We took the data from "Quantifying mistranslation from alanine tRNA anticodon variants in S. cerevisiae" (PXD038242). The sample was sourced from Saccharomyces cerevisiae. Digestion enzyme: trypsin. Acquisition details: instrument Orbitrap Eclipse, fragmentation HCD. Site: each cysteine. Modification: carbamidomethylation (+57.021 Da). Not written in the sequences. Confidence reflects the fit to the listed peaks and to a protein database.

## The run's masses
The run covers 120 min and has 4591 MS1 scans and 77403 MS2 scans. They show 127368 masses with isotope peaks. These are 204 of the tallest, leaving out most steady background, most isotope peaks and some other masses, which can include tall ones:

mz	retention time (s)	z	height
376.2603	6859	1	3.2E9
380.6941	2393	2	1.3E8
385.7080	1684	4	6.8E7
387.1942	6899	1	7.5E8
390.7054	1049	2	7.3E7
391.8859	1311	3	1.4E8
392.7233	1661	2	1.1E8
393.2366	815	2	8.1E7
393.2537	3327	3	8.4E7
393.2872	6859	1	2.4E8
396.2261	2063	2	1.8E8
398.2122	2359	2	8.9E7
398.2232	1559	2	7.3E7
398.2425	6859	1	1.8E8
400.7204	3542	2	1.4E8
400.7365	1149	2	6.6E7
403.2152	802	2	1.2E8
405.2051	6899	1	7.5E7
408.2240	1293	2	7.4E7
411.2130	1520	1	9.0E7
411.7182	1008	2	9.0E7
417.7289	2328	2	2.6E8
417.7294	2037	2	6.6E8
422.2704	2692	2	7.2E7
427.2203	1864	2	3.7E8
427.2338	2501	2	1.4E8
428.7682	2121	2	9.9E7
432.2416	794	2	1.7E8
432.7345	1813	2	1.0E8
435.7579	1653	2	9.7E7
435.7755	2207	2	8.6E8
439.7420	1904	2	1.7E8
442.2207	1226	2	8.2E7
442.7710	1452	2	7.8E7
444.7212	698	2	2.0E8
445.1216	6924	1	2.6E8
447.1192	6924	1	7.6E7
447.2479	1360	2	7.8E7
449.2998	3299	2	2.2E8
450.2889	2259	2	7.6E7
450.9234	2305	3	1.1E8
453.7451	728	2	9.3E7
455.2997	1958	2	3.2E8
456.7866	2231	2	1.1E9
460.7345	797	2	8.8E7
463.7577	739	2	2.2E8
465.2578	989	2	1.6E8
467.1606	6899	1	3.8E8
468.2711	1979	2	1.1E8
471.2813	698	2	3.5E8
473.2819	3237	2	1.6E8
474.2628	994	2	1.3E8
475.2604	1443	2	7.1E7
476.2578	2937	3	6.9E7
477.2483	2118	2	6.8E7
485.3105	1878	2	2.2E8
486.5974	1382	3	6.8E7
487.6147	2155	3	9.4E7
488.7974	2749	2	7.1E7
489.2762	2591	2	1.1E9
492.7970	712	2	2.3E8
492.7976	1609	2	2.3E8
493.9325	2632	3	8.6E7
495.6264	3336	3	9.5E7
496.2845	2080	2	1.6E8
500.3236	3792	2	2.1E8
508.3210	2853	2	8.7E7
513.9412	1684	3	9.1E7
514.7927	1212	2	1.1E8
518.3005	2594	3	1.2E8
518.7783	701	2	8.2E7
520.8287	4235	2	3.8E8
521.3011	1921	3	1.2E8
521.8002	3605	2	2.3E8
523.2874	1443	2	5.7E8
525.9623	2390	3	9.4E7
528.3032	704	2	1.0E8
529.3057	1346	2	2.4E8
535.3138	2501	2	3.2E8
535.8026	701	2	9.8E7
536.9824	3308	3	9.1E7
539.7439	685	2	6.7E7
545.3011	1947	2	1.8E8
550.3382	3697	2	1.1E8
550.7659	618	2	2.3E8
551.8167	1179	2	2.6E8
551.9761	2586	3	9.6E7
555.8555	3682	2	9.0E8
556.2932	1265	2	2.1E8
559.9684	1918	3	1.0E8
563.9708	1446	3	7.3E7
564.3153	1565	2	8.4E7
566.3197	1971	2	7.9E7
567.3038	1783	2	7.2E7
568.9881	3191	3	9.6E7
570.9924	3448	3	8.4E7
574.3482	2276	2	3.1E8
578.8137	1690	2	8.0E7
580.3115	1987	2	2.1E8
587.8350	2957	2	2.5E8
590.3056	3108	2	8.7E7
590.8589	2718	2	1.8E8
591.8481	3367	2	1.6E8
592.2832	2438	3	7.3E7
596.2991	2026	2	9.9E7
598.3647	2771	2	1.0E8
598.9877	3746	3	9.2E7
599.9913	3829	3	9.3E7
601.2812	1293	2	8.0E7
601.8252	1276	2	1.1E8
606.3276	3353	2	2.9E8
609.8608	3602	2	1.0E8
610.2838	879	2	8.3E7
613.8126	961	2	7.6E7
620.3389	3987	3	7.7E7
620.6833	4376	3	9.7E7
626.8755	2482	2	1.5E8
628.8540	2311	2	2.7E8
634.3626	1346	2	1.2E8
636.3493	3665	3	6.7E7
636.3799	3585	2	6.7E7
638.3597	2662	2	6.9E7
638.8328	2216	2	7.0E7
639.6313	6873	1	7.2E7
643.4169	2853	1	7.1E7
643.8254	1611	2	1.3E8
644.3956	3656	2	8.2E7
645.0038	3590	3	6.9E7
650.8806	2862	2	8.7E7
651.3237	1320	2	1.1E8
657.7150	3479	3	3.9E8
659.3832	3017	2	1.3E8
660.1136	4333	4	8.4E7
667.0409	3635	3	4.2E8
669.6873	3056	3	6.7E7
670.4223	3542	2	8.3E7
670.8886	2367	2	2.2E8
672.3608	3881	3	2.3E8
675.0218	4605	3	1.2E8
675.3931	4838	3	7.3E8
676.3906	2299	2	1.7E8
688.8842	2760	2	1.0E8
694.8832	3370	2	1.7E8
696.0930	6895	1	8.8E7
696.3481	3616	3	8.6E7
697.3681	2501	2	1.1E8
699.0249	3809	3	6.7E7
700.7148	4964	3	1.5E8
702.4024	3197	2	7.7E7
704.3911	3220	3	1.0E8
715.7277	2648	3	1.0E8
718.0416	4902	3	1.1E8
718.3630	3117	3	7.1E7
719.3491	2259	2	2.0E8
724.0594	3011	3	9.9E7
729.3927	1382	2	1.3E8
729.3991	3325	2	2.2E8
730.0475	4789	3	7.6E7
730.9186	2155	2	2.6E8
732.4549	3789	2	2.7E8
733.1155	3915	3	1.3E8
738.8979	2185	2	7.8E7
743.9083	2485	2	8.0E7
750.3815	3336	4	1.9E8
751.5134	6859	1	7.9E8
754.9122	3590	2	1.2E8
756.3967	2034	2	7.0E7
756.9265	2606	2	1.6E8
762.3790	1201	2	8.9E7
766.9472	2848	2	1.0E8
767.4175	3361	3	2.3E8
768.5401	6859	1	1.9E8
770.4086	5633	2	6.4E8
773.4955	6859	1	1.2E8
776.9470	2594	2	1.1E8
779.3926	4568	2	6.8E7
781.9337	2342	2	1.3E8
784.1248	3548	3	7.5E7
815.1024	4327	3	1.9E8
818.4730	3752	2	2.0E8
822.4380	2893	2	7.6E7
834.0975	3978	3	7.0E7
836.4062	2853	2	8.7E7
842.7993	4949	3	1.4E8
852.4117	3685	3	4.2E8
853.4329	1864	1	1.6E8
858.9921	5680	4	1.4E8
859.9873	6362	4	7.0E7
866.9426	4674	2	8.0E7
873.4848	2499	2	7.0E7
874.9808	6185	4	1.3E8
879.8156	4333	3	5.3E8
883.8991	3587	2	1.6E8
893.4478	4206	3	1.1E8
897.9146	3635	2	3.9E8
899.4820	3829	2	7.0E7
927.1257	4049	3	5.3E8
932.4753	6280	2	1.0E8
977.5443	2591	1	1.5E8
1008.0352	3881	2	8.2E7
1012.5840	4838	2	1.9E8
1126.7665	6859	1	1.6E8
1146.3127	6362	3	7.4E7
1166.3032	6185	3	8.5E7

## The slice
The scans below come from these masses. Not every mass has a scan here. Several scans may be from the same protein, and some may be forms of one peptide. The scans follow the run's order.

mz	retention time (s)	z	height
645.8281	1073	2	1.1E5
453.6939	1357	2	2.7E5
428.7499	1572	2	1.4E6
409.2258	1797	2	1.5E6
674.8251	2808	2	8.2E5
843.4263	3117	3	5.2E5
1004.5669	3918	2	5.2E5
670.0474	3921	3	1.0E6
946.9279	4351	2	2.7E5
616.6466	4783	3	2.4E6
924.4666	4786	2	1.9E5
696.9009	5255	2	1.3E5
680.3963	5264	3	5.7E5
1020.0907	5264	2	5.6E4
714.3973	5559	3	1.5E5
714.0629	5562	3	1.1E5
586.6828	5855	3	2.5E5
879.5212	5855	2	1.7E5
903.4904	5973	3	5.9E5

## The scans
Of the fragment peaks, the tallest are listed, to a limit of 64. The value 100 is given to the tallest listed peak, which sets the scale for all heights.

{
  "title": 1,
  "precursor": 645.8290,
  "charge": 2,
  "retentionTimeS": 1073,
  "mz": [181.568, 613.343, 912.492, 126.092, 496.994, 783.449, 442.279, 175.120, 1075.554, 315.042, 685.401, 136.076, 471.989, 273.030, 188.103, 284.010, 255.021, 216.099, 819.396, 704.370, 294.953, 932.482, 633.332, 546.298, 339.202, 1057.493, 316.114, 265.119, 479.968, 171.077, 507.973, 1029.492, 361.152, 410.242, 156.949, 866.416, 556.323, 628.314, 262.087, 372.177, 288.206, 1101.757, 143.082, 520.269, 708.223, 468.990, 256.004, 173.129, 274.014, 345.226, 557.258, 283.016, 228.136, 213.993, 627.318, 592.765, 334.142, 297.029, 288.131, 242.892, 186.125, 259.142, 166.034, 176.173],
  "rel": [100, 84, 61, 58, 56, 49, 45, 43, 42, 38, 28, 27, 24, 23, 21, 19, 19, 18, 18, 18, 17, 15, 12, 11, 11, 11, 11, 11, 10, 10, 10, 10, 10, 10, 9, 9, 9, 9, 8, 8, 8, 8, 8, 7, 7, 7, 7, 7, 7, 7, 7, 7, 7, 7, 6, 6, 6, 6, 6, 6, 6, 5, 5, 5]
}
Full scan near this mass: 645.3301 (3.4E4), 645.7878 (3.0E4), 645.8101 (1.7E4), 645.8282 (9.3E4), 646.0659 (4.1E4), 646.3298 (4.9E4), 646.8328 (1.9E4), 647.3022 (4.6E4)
Best match: NTYEK[Acetyl]GNPK[Acetyl]R (90%)
Marked peaks:
mz,ion
175.12,y(1)
345.23,y(2)
442.28,y(3)
556.32,y(4)
613.34,y(5)
783.45,y(6)
912.49,y(7)
1075.55,y(8)
216.10,b(2)
361.15,b(3)-18
188.10,a(2)
126.09,K(ac)-17 immonium
136.08,Y immonium

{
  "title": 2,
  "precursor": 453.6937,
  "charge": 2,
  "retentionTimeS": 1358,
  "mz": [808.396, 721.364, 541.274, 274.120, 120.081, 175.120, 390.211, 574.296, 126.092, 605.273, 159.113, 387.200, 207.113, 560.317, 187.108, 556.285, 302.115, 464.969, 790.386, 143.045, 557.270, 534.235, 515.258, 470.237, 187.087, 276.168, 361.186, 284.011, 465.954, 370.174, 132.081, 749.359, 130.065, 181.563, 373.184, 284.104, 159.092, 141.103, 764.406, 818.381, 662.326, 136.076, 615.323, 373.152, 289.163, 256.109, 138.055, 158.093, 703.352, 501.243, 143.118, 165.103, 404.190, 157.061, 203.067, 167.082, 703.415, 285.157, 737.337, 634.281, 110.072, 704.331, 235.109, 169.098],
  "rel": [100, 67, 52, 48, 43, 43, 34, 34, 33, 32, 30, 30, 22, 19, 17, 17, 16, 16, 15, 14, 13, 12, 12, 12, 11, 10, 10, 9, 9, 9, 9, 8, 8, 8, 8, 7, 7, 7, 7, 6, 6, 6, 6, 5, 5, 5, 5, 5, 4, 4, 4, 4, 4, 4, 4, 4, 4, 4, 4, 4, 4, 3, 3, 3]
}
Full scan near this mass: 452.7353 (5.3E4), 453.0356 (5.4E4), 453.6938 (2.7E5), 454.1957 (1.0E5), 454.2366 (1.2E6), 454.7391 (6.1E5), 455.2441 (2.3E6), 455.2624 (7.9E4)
Best match: DWAM[Oxidation]PDR (95%)
Marked peaks:
mz,ion
175.12,y(1)
387.20,y(3)
534.24,y(4)
605.27,y(5)
302.12,b(2)
373.15,b(3)
158.09,y(1)-17
370.17,y(3)-17
470.24,y(4)-64
541.27,y(5)-64
284.10,b(2)-18
274.12,a(2)
159.09,W immonium

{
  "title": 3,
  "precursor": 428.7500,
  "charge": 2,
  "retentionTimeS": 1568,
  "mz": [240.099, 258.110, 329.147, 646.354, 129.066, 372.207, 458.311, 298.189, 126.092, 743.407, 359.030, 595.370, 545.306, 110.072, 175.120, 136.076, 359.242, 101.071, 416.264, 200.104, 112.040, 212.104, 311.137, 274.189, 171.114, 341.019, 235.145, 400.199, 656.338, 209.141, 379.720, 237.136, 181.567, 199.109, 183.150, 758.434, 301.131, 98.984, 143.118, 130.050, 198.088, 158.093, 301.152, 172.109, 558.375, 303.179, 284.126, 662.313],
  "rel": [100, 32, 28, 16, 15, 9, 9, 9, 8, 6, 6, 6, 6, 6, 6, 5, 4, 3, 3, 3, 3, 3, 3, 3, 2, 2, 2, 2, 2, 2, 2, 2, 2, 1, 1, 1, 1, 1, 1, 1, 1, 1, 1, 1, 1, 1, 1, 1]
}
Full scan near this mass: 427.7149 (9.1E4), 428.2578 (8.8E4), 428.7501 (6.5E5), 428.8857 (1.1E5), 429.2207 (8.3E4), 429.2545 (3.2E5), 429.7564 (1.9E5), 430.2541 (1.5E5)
Best match: LPTELQR (98%)
Marked peaks:
mz,ion
175.12,y(1)
303.18,y(2)
416.26,y(3)
545.31,y(4)
646.35,y(5)
743.41,y(6)
372.21,y(6)(2+)
158.09,y(1)-17
183.15,a(2)
101.07,Q immonium

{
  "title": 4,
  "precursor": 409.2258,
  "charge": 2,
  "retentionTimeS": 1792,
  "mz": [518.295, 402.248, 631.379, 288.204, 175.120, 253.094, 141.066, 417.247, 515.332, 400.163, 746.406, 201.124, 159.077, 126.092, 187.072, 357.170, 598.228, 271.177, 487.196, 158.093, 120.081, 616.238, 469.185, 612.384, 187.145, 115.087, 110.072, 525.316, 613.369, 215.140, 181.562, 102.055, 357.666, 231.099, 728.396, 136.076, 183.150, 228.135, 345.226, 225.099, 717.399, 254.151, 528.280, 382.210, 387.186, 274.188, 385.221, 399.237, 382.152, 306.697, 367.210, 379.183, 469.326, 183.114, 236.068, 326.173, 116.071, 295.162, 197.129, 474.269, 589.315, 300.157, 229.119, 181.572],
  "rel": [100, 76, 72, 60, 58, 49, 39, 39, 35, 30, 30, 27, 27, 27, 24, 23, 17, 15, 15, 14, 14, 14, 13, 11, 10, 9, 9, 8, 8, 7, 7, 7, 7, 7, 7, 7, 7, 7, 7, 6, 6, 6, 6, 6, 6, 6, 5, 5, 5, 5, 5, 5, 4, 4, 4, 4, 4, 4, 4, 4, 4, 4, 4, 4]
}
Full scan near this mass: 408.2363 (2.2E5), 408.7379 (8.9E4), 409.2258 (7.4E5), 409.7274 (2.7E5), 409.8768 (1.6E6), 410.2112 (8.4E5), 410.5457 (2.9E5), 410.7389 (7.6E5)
Best match: ADLTELR (95%)
Marked peaks:
mz,ion
175.12,y(1)
288.20,y(2)
417.25,y(3)
518.30,y(4)
631.38,y(5)
746.41,y(6)
187.07,b(2)
300.16,b(3)
158.09,y(1)-17
271.18,y(2)-17
399.24,y(3)-18
613.37,y(5)-18
728.40,y(6)-18
159.08,a(2)
187.15,int. LT-28
197.13,int. LT-18
201.12,int. DL-28
215.14,int. LT
229.12,int. DL
231.10,int. TE
102.06,E immonium

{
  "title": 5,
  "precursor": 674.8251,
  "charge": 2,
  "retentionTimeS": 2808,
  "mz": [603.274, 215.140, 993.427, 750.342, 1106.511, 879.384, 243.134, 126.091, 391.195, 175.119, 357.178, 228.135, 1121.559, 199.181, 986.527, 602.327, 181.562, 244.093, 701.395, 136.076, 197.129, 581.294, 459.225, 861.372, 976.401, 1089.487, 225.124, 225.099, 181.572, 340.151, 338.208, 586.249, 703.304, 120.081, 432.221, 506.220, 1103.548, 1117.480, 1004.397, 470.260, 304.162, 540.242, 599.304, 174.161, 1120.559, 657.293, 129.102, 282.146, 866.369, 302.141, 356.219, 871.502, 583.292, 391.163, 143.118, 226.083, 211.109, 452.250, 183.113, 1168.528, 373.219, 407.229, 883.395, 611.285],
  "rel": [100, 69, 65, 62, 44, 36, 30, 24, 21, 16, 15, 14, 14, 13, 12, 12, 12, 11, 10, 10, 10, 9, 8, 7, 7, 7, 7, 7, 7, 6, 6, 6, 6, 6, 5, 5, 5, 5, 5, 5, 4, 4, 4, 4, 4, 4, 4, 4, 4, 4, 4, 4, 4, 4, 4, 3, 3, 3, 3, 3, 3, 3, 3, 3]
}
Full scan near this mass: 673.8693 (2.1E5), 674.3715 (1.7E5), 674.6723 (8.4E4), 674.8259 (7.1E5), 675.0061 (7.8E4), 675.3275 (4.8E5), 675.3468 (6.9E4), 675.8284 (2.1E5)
Best match: EILNEFPDSER (99%)
Marked peaks:
mz,ion
175.12,y(1)
304.16,y(2)
391.20,y(3)
506.22,y(4)
603.27,y(5)
302.14,y(5)(2+)
750.34,y(6)
879.38,y(7)
993.43,y(8)
1106.51,y(9)
243.13,b(2)
356.22,b(3)
470.26,b(4)
599.30,b(5)
586.25,y(5)-17
861.37,y(7)-18
976.40,y(8)-17
1089.49,y(9)-17
225.12,b(2)-18
338.21,b(3)-18
452.25,b(4)-18
581.29,b(5)-18
215.14,a(2)
226.08,int. NE-18
228.14,int. LN
244.09,int. NE
357.18,int. LNE
391.16,int. NEF
120.08,F immonium

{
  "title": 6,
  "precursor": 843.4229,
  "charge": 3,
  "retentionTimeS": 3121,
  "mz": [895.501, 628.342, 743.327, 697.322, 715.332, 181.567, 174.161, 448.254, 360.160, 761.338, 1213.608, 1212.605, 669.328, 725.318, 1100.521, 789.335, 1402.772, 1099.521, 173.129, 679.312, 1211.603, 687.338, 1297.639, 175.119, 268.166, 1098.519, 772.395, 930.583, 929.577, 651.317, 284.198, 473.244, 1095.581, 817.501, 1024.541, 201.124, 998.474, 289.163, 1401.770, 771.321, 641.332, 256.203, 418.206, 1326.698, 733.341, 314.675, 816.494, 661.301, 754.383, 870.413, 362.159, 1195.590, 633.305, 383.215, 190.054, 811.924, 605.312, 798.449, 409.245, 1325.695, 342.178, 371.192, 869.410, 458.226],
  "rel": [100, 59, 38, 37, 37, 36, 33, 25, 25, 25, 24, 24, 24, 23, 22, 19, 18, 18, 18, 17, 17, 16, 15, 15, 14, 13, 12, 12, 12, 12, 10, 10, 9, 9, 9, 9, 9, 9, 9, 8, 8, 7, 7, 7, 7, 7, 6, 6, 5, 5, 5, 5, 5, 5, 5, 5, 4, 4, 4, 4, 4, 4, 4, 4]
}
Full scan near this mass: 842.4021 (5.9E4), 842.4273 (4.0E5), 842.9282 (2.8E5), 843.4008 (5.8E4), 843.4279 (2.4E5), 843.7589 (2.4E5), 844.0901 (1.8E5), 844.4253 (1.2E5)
Best match: SITSSLSDVNGK[Acetyl]SDAEPK[Acetyl]PIENR (40%)
Marked peaks:
mz,ion
175.12,y(1)
289.16,y(2)
418.21,y(3)
628.34,y(5)
314.68,y(5)(2+)
798.45,y(6)
895.50,y(7)
448.25,y(7)(2+)
1024.54,y(8)
1095.58,y(9)
1297.64,y(11)
201.12,b(2)
1212.61,y(22)-17(2+)
371.19,b(4)-18
458.23,b(5)-18
1213.61,b(12)-18
651.32,b(13)-17(2+)
173.13,a(2)
342.18,int. NGK[Acetyl]

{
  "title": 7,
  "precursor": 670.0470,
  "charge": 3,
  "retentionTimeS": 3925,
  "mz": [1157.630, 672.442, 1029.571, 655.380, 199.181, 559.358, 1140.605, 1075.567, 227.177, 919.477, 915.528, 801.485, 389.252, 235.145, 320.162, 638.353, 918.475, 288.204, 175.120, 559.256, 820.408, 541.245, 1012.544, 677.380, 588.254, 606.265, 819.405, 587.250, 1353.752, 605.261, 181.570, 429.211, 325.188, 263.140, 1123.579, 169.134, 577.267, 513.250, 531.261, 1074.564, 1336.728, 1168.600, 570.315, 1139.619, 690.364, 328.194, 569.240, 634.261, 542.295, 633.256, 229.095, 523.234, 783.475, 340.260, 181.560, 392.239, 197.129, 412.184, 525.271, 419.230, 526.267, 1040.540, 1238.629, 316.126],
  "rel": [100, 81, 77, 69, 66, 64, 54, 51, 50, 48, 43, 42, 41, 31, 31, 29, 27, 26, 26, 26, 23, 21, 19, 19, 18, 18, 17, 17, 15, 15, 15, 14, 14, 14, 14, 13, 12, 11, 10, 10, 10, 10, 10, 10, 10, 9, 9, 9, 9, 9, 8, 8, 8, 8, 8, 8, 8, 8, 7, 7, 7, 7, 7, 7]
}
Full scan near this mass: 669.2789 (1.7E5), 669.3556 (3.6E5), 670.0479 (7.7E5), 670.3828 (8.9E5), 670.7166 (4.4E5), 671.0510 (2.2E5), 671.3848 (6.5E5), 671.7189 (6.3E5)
Best match: LLLSNNPVQNNELK[Acetyl]TLR (99%)
Marked peaks:
mz,ion
175.12,y(1)
288.20,y(2)
389.25,y(3)
559.36,y(4)
672.44,y(5)
801.49,y(6)
915.53,y(7)
1029.57,y(8)
1157.63,y(9)
1353.75,y(11)
677.38,y(11)(2+)
227.18,b(2)
340.26,b(3)
655.38,b(6)
783.48,y(6)-18
392.24,y(6)-18(2+)
1012.54,y(8)-17
1139.62,y(9)-18
1140.61,y(9)-17
570.32,y(9)-18(2+)
1336.73,y(11)-17
638.35,b(6)-17
199.18,a(2)
169.13,int. PV-28
197.13,int. PV
229.10,int. NN
316.13,int. SNN
325.19,int. PVQ
429.21,int. LSNN
Probable second peptide in the scan: VYGVVEMALAER/2 at m/z 668.85, with b(2) 263.14, b(3) 320.16, b(4) 419.23, y(6) 690.36, y(7) 819.41, y(8) 918.48, y(10) 1074.56

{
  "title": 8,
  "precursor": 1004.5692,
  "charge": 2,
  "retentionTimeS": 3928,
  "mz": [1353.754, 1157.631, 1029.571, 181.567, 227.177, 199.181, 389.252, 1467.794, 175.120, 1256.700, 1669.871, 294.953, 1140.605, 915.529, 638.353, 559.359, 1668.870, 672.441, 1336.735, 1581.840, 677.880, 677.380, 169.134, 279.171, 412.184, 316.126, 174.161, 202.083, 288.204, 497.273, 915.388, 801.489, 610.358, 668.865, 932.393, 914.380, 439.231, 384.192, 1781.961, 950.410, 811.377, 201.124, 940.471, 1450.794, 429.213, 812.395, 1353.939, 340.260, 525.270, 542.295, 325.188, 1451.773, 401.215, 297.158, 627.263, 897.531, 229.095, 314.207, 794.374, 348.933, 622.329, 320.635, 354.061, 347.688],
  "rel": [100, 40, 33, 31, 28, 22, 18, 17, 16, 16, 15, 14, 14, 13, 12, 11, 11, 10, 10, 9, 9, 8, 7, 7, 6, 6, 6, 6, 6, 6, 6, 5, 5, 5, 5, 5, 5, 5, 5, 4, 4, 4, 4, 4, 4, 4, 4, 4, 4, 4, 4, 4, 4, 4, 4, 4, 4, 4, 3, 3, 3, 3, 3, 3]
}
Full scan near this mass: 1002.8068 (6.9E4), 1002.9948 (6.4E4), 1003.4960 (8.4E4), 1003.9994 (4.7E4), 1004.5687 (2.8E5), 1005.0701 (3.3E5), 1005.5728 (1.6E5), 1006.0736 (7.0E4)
The same neutral mass as scan 7, at another charge and at about the same time. Recurring here: scan 7's y(4), y(5), y(6), y(7), y(8), y(9), y(11) and y(11)(2+).
Best match: LLLSNNPVQNNELK[Acetyl]TLR (99%)
Marked peaks:
mz,ion
175.12,y(1)
288.20,y(2)
389.25,y(3)
559.36,y(4)
672.44,y(5)
801.49,y(6)
915.53,y(7)
1029.57,y(8)
1157.63,y(9)
1256.70,y(10)
1353.75,y(11)
677.38,y(11)(2+)
1467.79,y(12)
1581.84,y(13)
1668.87,y(14)
1781.96,y(15)
227.18,b(2)
340.26,b(3)
1140.61,y(9)-17
1336.74,y(11)-17
668.87,y(11)-17(2+)
638.35,b(6)-17
199.18,a(2)
201.12,int. LS
202.08,int. SN
229.10,int. NN
314.21,int. LLS
316.13,int. SNN
325.19,int. PVQ
429.21,int. LSNN
439.23,int. NPVQ
677.88,y(11)(2+) iso1
1669.87,y(14) iso1

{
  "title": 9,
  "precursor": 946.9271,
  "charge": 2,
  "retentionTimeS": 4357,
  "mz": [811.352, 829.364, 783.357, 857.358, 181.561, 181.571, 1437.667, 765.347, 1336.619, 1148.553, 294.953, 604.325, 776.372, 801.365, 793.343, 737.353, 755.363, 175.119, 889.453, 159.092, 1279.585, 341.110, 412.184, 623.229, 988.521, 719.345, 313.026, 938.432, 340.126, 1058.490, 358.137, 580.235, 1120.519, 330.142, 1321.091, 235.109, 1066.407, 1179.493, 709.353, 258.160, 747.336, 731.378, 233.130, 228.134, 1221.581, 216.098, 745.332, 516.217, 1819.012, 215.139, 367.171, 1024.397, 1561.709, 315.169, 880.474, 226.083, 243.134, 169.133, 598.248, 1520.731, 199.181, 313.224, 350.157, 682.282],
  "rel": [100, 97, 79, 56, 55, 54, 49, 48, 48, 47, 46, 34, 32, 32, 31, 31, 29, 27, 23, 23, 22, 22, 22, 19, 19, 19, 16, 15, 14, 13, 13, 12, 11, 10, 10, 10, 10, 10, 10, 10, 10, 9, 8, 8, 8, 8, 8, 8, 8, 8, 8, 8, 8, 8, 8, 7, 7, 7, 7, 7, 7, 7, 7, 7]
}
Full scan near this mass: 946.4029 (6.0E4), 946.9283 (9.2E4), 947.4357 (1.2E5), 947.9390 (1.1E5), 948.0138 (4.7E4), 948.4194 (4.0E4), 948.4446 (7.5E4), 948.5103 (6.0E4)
Best match: [Gln->pyro-Glu]-QNDVTGM[Oxidation]CVIGDALNMR (99%)
Marked peaks:
mz,ion
175.12,y(1)
604.33,y(5)
719.35,y(6)
776.37,y(7)
889.45,y(8)
988.52,y(9)
1148.55,y(10)
226.08,b(2)
341.11,b(3)
598.25,b(6)
580.24,b(6)-18

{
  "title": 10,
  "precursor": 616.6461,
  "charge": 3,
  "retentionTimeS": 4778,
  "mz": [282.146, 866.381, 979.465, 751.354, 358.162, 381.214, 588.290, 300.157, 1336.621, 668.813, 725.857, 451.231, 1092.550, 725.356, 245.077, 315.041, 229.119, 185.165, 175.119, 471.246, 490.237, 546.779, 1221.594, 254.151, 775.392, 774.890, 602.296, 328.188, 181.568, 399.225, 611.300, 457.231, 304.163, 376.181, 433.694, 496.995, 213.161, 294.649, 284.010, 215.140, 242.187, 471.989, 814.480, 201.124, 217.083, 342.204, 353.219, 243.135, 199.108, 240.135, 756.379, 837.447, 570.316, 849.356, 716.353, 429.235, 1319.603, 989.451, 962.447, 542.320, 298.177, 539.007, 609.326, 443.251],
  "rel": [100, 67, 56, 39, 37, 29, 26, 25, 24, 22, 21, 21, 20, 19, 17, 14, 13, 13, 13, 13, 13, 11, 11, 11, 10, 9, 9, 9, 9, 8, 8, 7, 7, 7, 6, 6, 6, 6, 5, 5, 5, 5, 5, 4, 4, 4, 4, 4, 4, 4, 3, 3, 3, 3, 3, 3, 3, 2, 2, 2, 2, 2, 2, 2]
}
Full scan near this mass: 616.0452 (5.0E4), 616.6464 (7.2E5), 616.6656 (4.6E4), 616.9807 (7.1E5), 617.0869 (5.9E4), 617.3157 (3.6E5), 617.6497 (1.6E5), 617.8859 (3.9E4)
Best match: EK[Acetyl]VLDELLDYHFER (99%)
Marked peaks:
mz,ion
175.12,y(1)
304.16,y(2)
451.23,y(3)
588.29,y(4)
294.65,y(4)(2+)
751.35,y(5)
376.18,y(5)(2+)
866.38,y(6)
433.69,y(6)(2+)
979.47,y(7)
490.24,y(7)(2+)
1092.55,y(8)
546.78,y(8)(2+)
1221.59,y(9)
611.30,y(9)(2+)
1336.62,y(10)
668.81,y(10)(2+)
725.36,y(11)(2+)
774.89,y(12)(2+)
300.16,b(2)
399.23,b(3)
756.38,b(6)
849.36,y(6)-17
962.45,y(7)-17
602.30,y(9)-18(2+)
1319.60,y(10)-17
716.35,y(11)-18(2+)
282.15,b(2)-18
381.21,b(3)-18
609.33,b(5)-18
185.17,int. VL-28
201.12,int. LD-28
213.16,int. VL
215.14,int. EL-28
217.08,int. DE-28
229.12,int. LD
243.14,int. EL
245.08,int. DE
328.19,int. VLD
342.20,int. LLD
358.16,int. LDE
457.23,int. VLDE
471.25,int. LDEL
725.86,y(11)(2+) iso1
775.39,y(12)(2+) iso1

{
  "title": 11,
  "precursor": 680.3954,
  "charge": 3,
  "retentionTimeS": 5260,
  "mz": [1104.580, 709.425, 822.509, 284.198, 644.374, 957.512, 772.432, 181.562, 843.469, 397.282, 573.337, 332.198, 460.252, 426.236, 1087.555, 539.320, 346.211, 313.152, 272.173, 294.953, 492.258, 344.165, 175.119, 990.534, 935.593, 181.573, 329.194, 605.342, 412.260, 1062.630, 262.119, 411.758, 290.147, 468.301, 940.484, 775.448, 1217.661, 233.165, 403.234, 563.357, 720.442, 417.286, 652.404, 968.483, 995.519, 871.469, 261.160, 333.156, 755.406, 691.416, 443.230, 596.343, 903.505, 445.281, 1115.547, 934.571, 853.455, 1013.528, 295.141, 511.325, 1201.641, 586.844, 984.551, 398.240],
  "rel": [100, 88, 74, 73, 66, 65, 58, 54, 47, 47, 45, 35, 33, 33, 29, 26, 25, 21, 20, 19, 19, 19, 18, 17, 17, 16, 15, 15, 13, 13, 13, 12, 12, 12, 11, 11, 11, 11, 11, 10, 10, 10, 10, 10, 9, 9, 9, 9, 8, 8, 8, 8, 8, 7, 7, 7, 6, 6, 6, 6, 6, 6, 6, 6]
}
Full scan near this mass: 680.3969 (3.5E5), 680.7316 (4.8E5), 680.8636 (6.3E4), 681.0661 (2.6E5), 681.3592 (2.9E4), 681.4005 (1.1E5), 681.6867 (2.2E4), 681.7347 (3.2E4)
Best match: LK[Acetyl]IPSQLIFNAQALK[Acetyl]DR (85%)
Marked peaks:
mz,ion
175.12,y(1)
290.15,y(2)
460.25,y(3)
573.34,y(4)
644.37,y(5)
772.43,y(6)
843.47,y(7)
957.51,y(8)
1104.58,y(9)
1217.66,y(10)
284.20,b(2)
397.28,b(3)
709.43,b(6)
822.51,b(7)
411.76,b(7)(2+)
935.59,b(8)
468.30,b(8)(2+)
443.23,y(3)-17
755.41,y(6)-17
940.48,y(8)-17
1087.56,y(9)-17
563.36,b(5)-18
691.42,b(6)-18
346.21,b(6)-18(2+)
233.17,int. IF-28
261.16,int. IF
262.12,int. FN
295.14,int. PSQ-18
313.15,int. PSQ
333.16,int. FNA
426.24,int. IPSQ
539.32,int. PSQLI

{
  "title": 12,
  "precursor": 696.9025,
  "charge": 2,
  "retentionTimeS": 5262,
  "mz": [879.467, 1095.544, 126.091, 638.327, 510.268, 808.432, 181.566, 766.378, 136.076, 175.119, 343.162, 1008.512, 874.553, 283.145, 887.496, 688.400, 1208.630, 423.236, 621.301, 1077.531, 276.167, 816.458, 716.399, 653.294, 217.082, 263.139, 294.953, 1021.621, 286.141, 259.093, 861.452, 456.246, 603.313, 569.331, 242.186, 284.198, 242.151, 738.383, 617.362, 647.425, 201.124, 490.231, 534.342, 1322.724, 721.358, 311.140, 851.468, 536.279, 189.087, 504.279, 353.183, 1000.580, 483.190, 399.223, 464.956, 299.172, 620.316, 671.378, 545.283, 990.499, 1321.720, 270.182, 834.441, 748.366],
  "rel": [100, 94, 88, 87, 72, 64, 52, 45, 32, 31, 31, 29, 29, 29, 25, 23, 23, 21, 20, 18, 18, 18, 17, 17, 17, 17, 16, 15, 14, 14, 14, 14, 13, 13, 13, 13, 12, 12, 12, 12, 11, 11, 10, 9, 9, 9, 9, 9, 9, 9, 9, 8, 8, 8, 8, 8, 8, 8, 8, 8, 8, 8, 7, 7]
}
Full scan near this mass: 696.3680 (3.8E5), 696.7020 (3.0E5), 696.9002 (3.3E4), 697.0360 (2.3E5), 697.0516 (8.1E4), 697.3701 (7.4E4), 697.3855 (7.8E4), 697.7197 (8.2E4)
Best match: EELFGK[Acetyl]IVIFR (75%)
Marked peaks:
mz,ion
175.12,y(1)
534.34,y(4)
647.43,y(5)
874.55,y(7)
1021.62,y(8)
259.09,b(2)
126.09,K(ac)-17 immonium

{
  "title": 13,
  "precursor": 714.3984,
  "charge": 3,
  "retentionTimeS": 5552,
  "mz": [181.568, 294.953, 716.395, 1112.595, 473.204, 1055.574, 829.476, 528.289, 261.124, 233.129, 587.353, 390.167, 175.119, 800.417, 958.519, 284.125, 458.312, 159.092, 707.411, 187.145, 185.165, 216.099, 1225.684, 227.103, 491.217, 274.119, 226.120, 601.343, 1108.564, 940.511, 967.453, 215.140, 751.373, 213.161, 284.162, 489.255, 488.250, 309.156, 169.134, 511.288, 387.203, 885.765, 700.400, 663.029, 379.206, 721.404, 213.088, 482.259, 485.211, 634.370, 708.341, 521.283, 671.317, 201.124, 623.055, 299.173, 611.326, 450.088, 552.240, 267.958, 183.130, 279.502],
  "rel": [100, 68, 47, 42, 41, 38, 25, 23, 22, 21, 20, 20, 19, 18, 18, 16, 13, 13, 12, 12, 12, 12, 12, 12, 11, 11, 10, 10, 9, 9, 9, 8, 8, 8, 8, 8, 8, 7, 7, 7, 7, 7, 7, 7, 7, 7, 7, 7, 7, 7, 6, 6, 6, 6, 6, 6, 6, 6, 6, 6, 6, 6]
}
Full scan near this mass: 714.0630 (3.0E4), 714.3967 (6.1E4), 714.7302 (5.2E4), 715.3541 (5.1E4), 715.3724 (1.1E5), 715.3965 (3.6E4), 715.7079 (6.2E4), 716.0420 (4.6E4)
Best match: LTSWIVSQIGPEIEEK[Acetyl]IR with an M+1 precursor (99%)
Marked peaks:
mz,ion
175.12,y(1)
458.31,y(3)
587.35,y(4)
716.40,y(5)
829.48,y(6)
958.52,y(7)
1055.57,y(8)
528.29,y(8)(2+)
1112.60,y(9)
1225.68,y(10)
215.14,b(2)
488.25,b(4)
601.34,b(5)
700.40,b(6)
940.51,y(7)-18
284.16,b(3)-18
187.15,a(2)
284.13,int. GPE
299.17,int. QIG
387.20,int. SWI
159.09,W immonium

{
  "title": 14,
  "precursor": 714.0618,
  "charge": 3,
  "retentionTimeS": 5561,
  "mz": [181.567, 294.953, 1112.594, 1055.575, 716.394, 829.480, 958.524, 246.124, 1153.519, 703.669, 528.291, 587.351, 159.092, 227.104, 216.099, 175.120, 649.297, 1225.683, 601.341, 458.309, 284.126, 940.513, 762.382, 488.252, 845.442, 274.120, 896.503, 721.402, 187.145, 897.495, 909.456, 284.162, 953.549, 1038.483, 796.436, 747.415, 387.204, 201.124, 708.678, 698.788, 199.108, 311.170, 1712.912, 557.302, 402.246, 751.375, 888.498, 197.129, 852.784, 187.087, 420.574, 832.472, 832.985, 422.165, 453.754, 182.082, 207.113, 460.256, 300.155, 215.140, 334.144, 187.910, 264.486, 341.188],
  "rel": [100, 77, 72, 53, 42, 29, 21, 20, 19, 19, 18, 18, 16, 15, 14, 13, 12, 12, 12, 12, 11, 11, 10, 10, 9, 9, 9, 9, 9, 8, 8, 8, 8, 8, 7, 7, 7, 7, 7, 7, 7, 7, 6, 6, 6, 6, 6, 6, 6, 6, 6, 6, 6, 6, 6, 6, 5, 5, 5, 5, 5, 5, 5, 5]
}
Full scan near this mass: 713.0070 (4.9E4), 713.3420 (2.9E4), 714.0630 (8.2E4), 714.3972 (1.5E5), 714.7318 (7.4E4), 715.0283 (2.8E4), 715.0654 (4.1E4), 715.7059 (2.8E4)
Best match: LTSWIVSQIGPEIEEK[Acetyl]IR (99%)
Marked peaks:
mz,ion
175.12,y(1)
458.31,y(3)
587.35,y(4)
716.39,y(5)
829.48,y(6)
958.52,y(7)
1055.58,y(8)
528.29,y(8)(2+)
1112.59,y(9)
1225.68,y(10)
215.14,b(2)
488.25,b(4)
601.34,b(5)
940.51,y(7)-18
197.13,b(2)-18
284.16,b(3)-18
187.15,a(2)
460.26,a(4)
199.11,int. PE-28
216.10,int. SQ
227.10,int. PE
246.12,int. SW-28
274.12,int. SW
284.13,int. GPE
300.16,int. EK[Acetyl]
387.20,int. SWI
159.09,W immonium

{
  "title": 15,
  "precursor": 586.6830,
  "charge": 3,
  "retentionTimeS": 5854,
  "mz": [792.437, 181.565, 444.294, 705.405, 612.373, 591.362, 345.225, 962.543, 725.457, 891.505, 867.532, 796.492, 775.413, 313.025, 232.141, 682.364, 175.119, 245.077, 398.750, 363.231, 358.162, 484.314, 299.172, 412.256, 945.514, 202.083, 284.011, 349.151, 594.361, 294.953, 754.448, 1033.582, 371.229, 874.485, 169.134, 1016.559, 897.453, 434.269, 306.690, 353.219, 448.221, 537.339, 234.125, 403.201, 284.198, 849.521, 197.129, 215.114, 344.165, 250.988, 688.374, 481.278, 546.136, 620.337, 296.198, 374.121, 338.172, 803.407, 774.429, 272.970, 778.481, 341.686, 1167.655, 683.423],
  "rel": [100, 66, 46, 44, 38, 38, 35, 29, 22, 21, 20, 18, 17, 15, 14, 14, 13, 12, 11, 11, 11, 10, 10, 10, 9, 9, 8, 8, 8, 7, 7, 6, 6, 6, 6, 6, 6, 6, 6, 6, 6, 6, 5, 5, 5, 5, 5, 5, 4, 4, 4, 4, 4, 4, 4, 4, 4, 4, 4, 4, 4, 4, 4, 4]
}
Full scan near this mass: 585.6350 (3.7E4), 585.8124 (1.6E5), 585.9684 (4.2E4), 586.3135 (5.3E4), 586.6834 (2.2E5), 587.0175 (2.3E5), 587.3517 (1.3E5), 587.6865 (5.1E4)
Best match: LSLK[Acetyl]QLAAVSNFVIGR (98%)
Marked peaks:
mz,ion
175.12,y(1)
232.14,y(2)
345.23,y(3)
444.29,y(4)
591.36,y(5)
705.41,y(6)
792.44,y(7)
891.51,y(8)
962.54,y(9)
1033.58,y(10)
484.31,b(4)
612.37,b(5)
306.69,b(5)(2+)
725.46,b(6)
363.23,b(6)(2+)
796.49,b(7)
398.75,b(7)(2+)
867.53,b(8)
434.27,b(8)(2+)
215.11,y(2)-17
688.37,y(6)-17
774.43,y(7)-18
775.41,y(7)-17
874.49,y(8)-17
945.51,y(9)-17
1016.56,y(10)-17
296.20,b(3)-18
594.36,b(5)-18
778.48,b(7)-18
849.52,b(8)-18
202.08,int. SN
284.20,int. LK[Acetyl]
299.17,int. K[Acetyl]Q
349.15,int. SNF
353.22,int. SLK[Acetyl]-18
371.23,int. SLK[Acetyl]
412.26,int. LK[Acetyl]Q
448.22,int. VSNF

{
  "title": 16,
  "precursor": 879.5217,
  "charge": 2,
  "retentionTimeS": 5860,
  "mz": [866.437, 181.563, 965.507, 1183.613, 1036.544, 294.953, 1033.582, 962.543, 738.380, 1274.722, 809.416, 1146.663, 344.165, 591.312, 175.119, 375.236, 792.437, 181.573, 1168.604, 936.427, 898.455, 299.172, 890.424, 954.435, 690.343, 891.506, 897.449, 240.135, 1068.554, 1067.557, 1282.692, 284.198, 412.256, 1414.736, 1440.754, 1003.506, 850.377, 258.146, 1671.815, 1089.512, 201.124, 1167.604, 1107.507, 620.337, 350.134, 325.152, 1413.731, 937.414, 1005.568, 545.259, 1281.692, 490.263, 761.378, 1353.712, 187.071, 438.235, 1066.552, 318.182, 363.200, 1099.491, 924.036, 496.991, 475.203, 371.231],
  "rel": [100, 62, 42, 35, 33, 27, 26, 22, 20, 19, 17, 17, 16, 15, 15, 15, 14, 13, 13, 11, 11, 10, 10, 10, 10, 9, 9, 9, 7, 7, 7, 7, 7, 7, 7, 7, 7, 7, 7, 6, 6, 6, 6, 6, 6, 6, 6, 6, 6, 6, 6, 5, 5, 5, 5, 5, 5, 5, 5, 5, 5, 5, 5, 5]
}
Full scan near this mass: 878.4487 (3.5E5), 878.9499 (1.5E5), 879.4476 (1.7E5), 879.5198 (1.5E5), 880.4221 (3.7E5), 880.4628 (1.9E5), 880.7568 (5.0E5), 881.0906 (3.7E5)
Same neutral mass as scan 15, in a different charge state and at about the same time. Recurring here: scan 15's y(1), y(7), y(8), y(9) and y(10).
Best match: LSLK[Acetyl]QLAAVSNFVIGR (98%)
Marked peaks:
mz,ion
175.12,y(1)
792.44,y(7)
891.51,y(8)
962.54,y(9)
1033.58,y(10)
1146.66,y(11)
1274.72,y(12)
201.12,b(2)

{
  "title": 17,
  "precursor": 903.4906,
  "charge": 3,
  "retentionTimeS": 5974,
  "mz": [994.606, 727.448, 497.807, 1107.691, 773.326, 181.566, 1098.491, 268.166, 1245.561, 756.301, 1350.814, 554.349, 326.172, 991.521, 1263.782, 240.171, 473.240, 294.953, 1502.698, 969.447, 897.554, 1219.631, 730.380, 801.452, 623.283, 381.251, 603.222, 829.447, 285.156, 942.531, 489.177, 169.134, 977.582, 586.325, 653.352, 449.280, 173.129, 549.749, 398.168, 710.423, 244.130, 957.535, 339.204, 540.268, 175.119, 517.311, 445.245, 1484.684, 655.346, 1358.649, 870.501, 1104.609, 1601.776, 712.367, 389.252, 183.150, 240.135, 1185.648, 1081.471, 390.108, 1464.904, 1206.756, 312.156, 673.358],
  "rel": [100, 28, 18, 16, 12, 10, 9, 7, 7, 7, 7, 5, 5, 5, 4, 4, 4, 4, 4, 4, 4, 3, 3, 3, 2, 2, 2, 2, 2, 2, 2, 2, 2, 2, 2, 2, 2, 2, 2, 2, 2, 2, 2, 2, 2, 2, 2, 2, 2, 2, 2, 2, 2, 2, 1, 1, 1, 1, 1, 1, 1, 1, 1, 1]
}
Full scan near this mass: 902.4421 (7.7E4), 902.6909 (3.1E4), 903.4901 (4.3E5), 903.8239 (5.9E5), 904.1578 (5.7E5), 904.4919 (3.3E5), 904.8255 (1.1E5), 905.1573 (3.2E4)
Best match: GGDCVNK[Acetyl]PVEFLSGVLPK[Acetyl]PLQLTR (90%)
Marked peaks:
mz,ion
175.12,y(1)
389.25,y(3)
517.31,y(4)
727.45,y(6)
897.55,y(7)
449.28,y(7)(2+)
994.61,y(8)
497.81,y(8)(2+)
1107.69,y(9)
554.35,y(9)(2+)
1206.76,y(10)
1263.78,y(11)
1350.81,y(12)
870.50,y(15)(2+)
390.11,b(4)
489.18,b(5)
603.22,b(6)
773.33,b(7)
969.45,b(9)
1098.49,b(10)
549.75,b(10)(2+)
1245.56,b(11)
623.28,b(11)(2+)
1358.65,b(12)
1502.70,b(14)
1601.78,b(15)
710.42,y(6)-17
977.58,y(8)-17
756.30,b(7)-17
1081.47,b(10)-17
1484.68,b(14)-18
240.17,int. K[Acetyl]P-28
244.13,int. SGV
268.17,int. K[Acetyl]P
285.16,int. NK[Acetyl]
326.17,int. PVE
339.20,int. PLQ
381.25,int. LPK[Acetyl]
473.24,int. PVEF
586.33,int. PVEFL
673.36,int. PVEFLS

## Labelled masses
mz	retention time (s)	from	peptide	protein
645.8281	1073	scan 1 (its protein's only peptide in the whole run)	NTYEK[Acetyl]GNPK[Acetyl]R	PRP3 (rests on one peptide)
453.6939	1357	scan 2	DWAM[Oxidation]PDR	ERG1
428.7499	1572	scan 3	LPTELQR	NUP145
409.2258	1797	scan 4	ADLTELR	NUP145
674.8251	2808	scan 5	EILNEFPDSER	NUP145
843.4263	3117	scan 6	SITSSLSDVNGK[Acetyl]SDAEPK[Acetyl]PIENR (only a guess)	NUP145, if the peptide is right
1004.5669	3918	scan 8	LLLSNNPVQNNELK[Acetyl]TLR	NUP145
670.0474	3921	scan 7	LLLSNNPVQNNELK[Acetyl]TLR	NUP145
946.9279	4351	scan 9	[Gln->pyro-Glu]-QNDVTGM[Oxidation]CVIGDALNMR	ERG1
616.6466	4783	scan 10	EK[Acetyl]VLDELLDYHFER	ERG1
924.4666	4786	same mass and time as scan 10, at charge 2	EK[Acetyl]VLDELLDYHFER	ERG1
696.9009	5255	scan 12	EELFGK[Acetyl]IVIFR (uncertain)	NUP145, if the peptide is right
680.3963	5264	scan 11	LK[Acetyl]IPSQLIFNAQALK[Acetyl]DR	NUP145
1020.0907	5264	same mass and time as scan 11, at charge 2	LK[Acetyl]IPSQLIFNAQALK[Acetyl]DR	NUP145
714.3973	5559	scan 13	LTSWIVSQIGPEIEEK[Acetyl]IR with an M+1 precursor	NUP145
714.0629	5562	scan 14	LTSWIVSQIGPEIEEK[Acetyl]IR	NUP145
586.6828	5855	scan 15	LSLK[Acetyl]QLAAVSNFVIGR	NUP145
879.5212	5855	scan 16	LSLK[Acetyl]QLAAVSNFVIGR	NUP145
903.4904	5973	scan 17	GGDCVNK[Acetyl]PVEFLSGVLPK[Acetyl]PLQLTR	ERG1

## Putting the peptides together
- Scans 2, 9, 10 and 17: 4 peptides of Squalene epoxidase ERG1 (ERG1, P32476). These scans cover residues 50-56, 324-340, 371-384 and 423-446 of its 496 residues.
- Scans 3, 4, 5, 7, 8, 11, 13, 14, 15 and 16: 7 peptides of Nucleoporin NUP145 (NUP145, P49687). These scans cover residues 363-369, 473-488, 781-787, 874-891, 1136-1152 and 1185-1212 of its 1317 residues. Scans 6 and 12 may belong here too.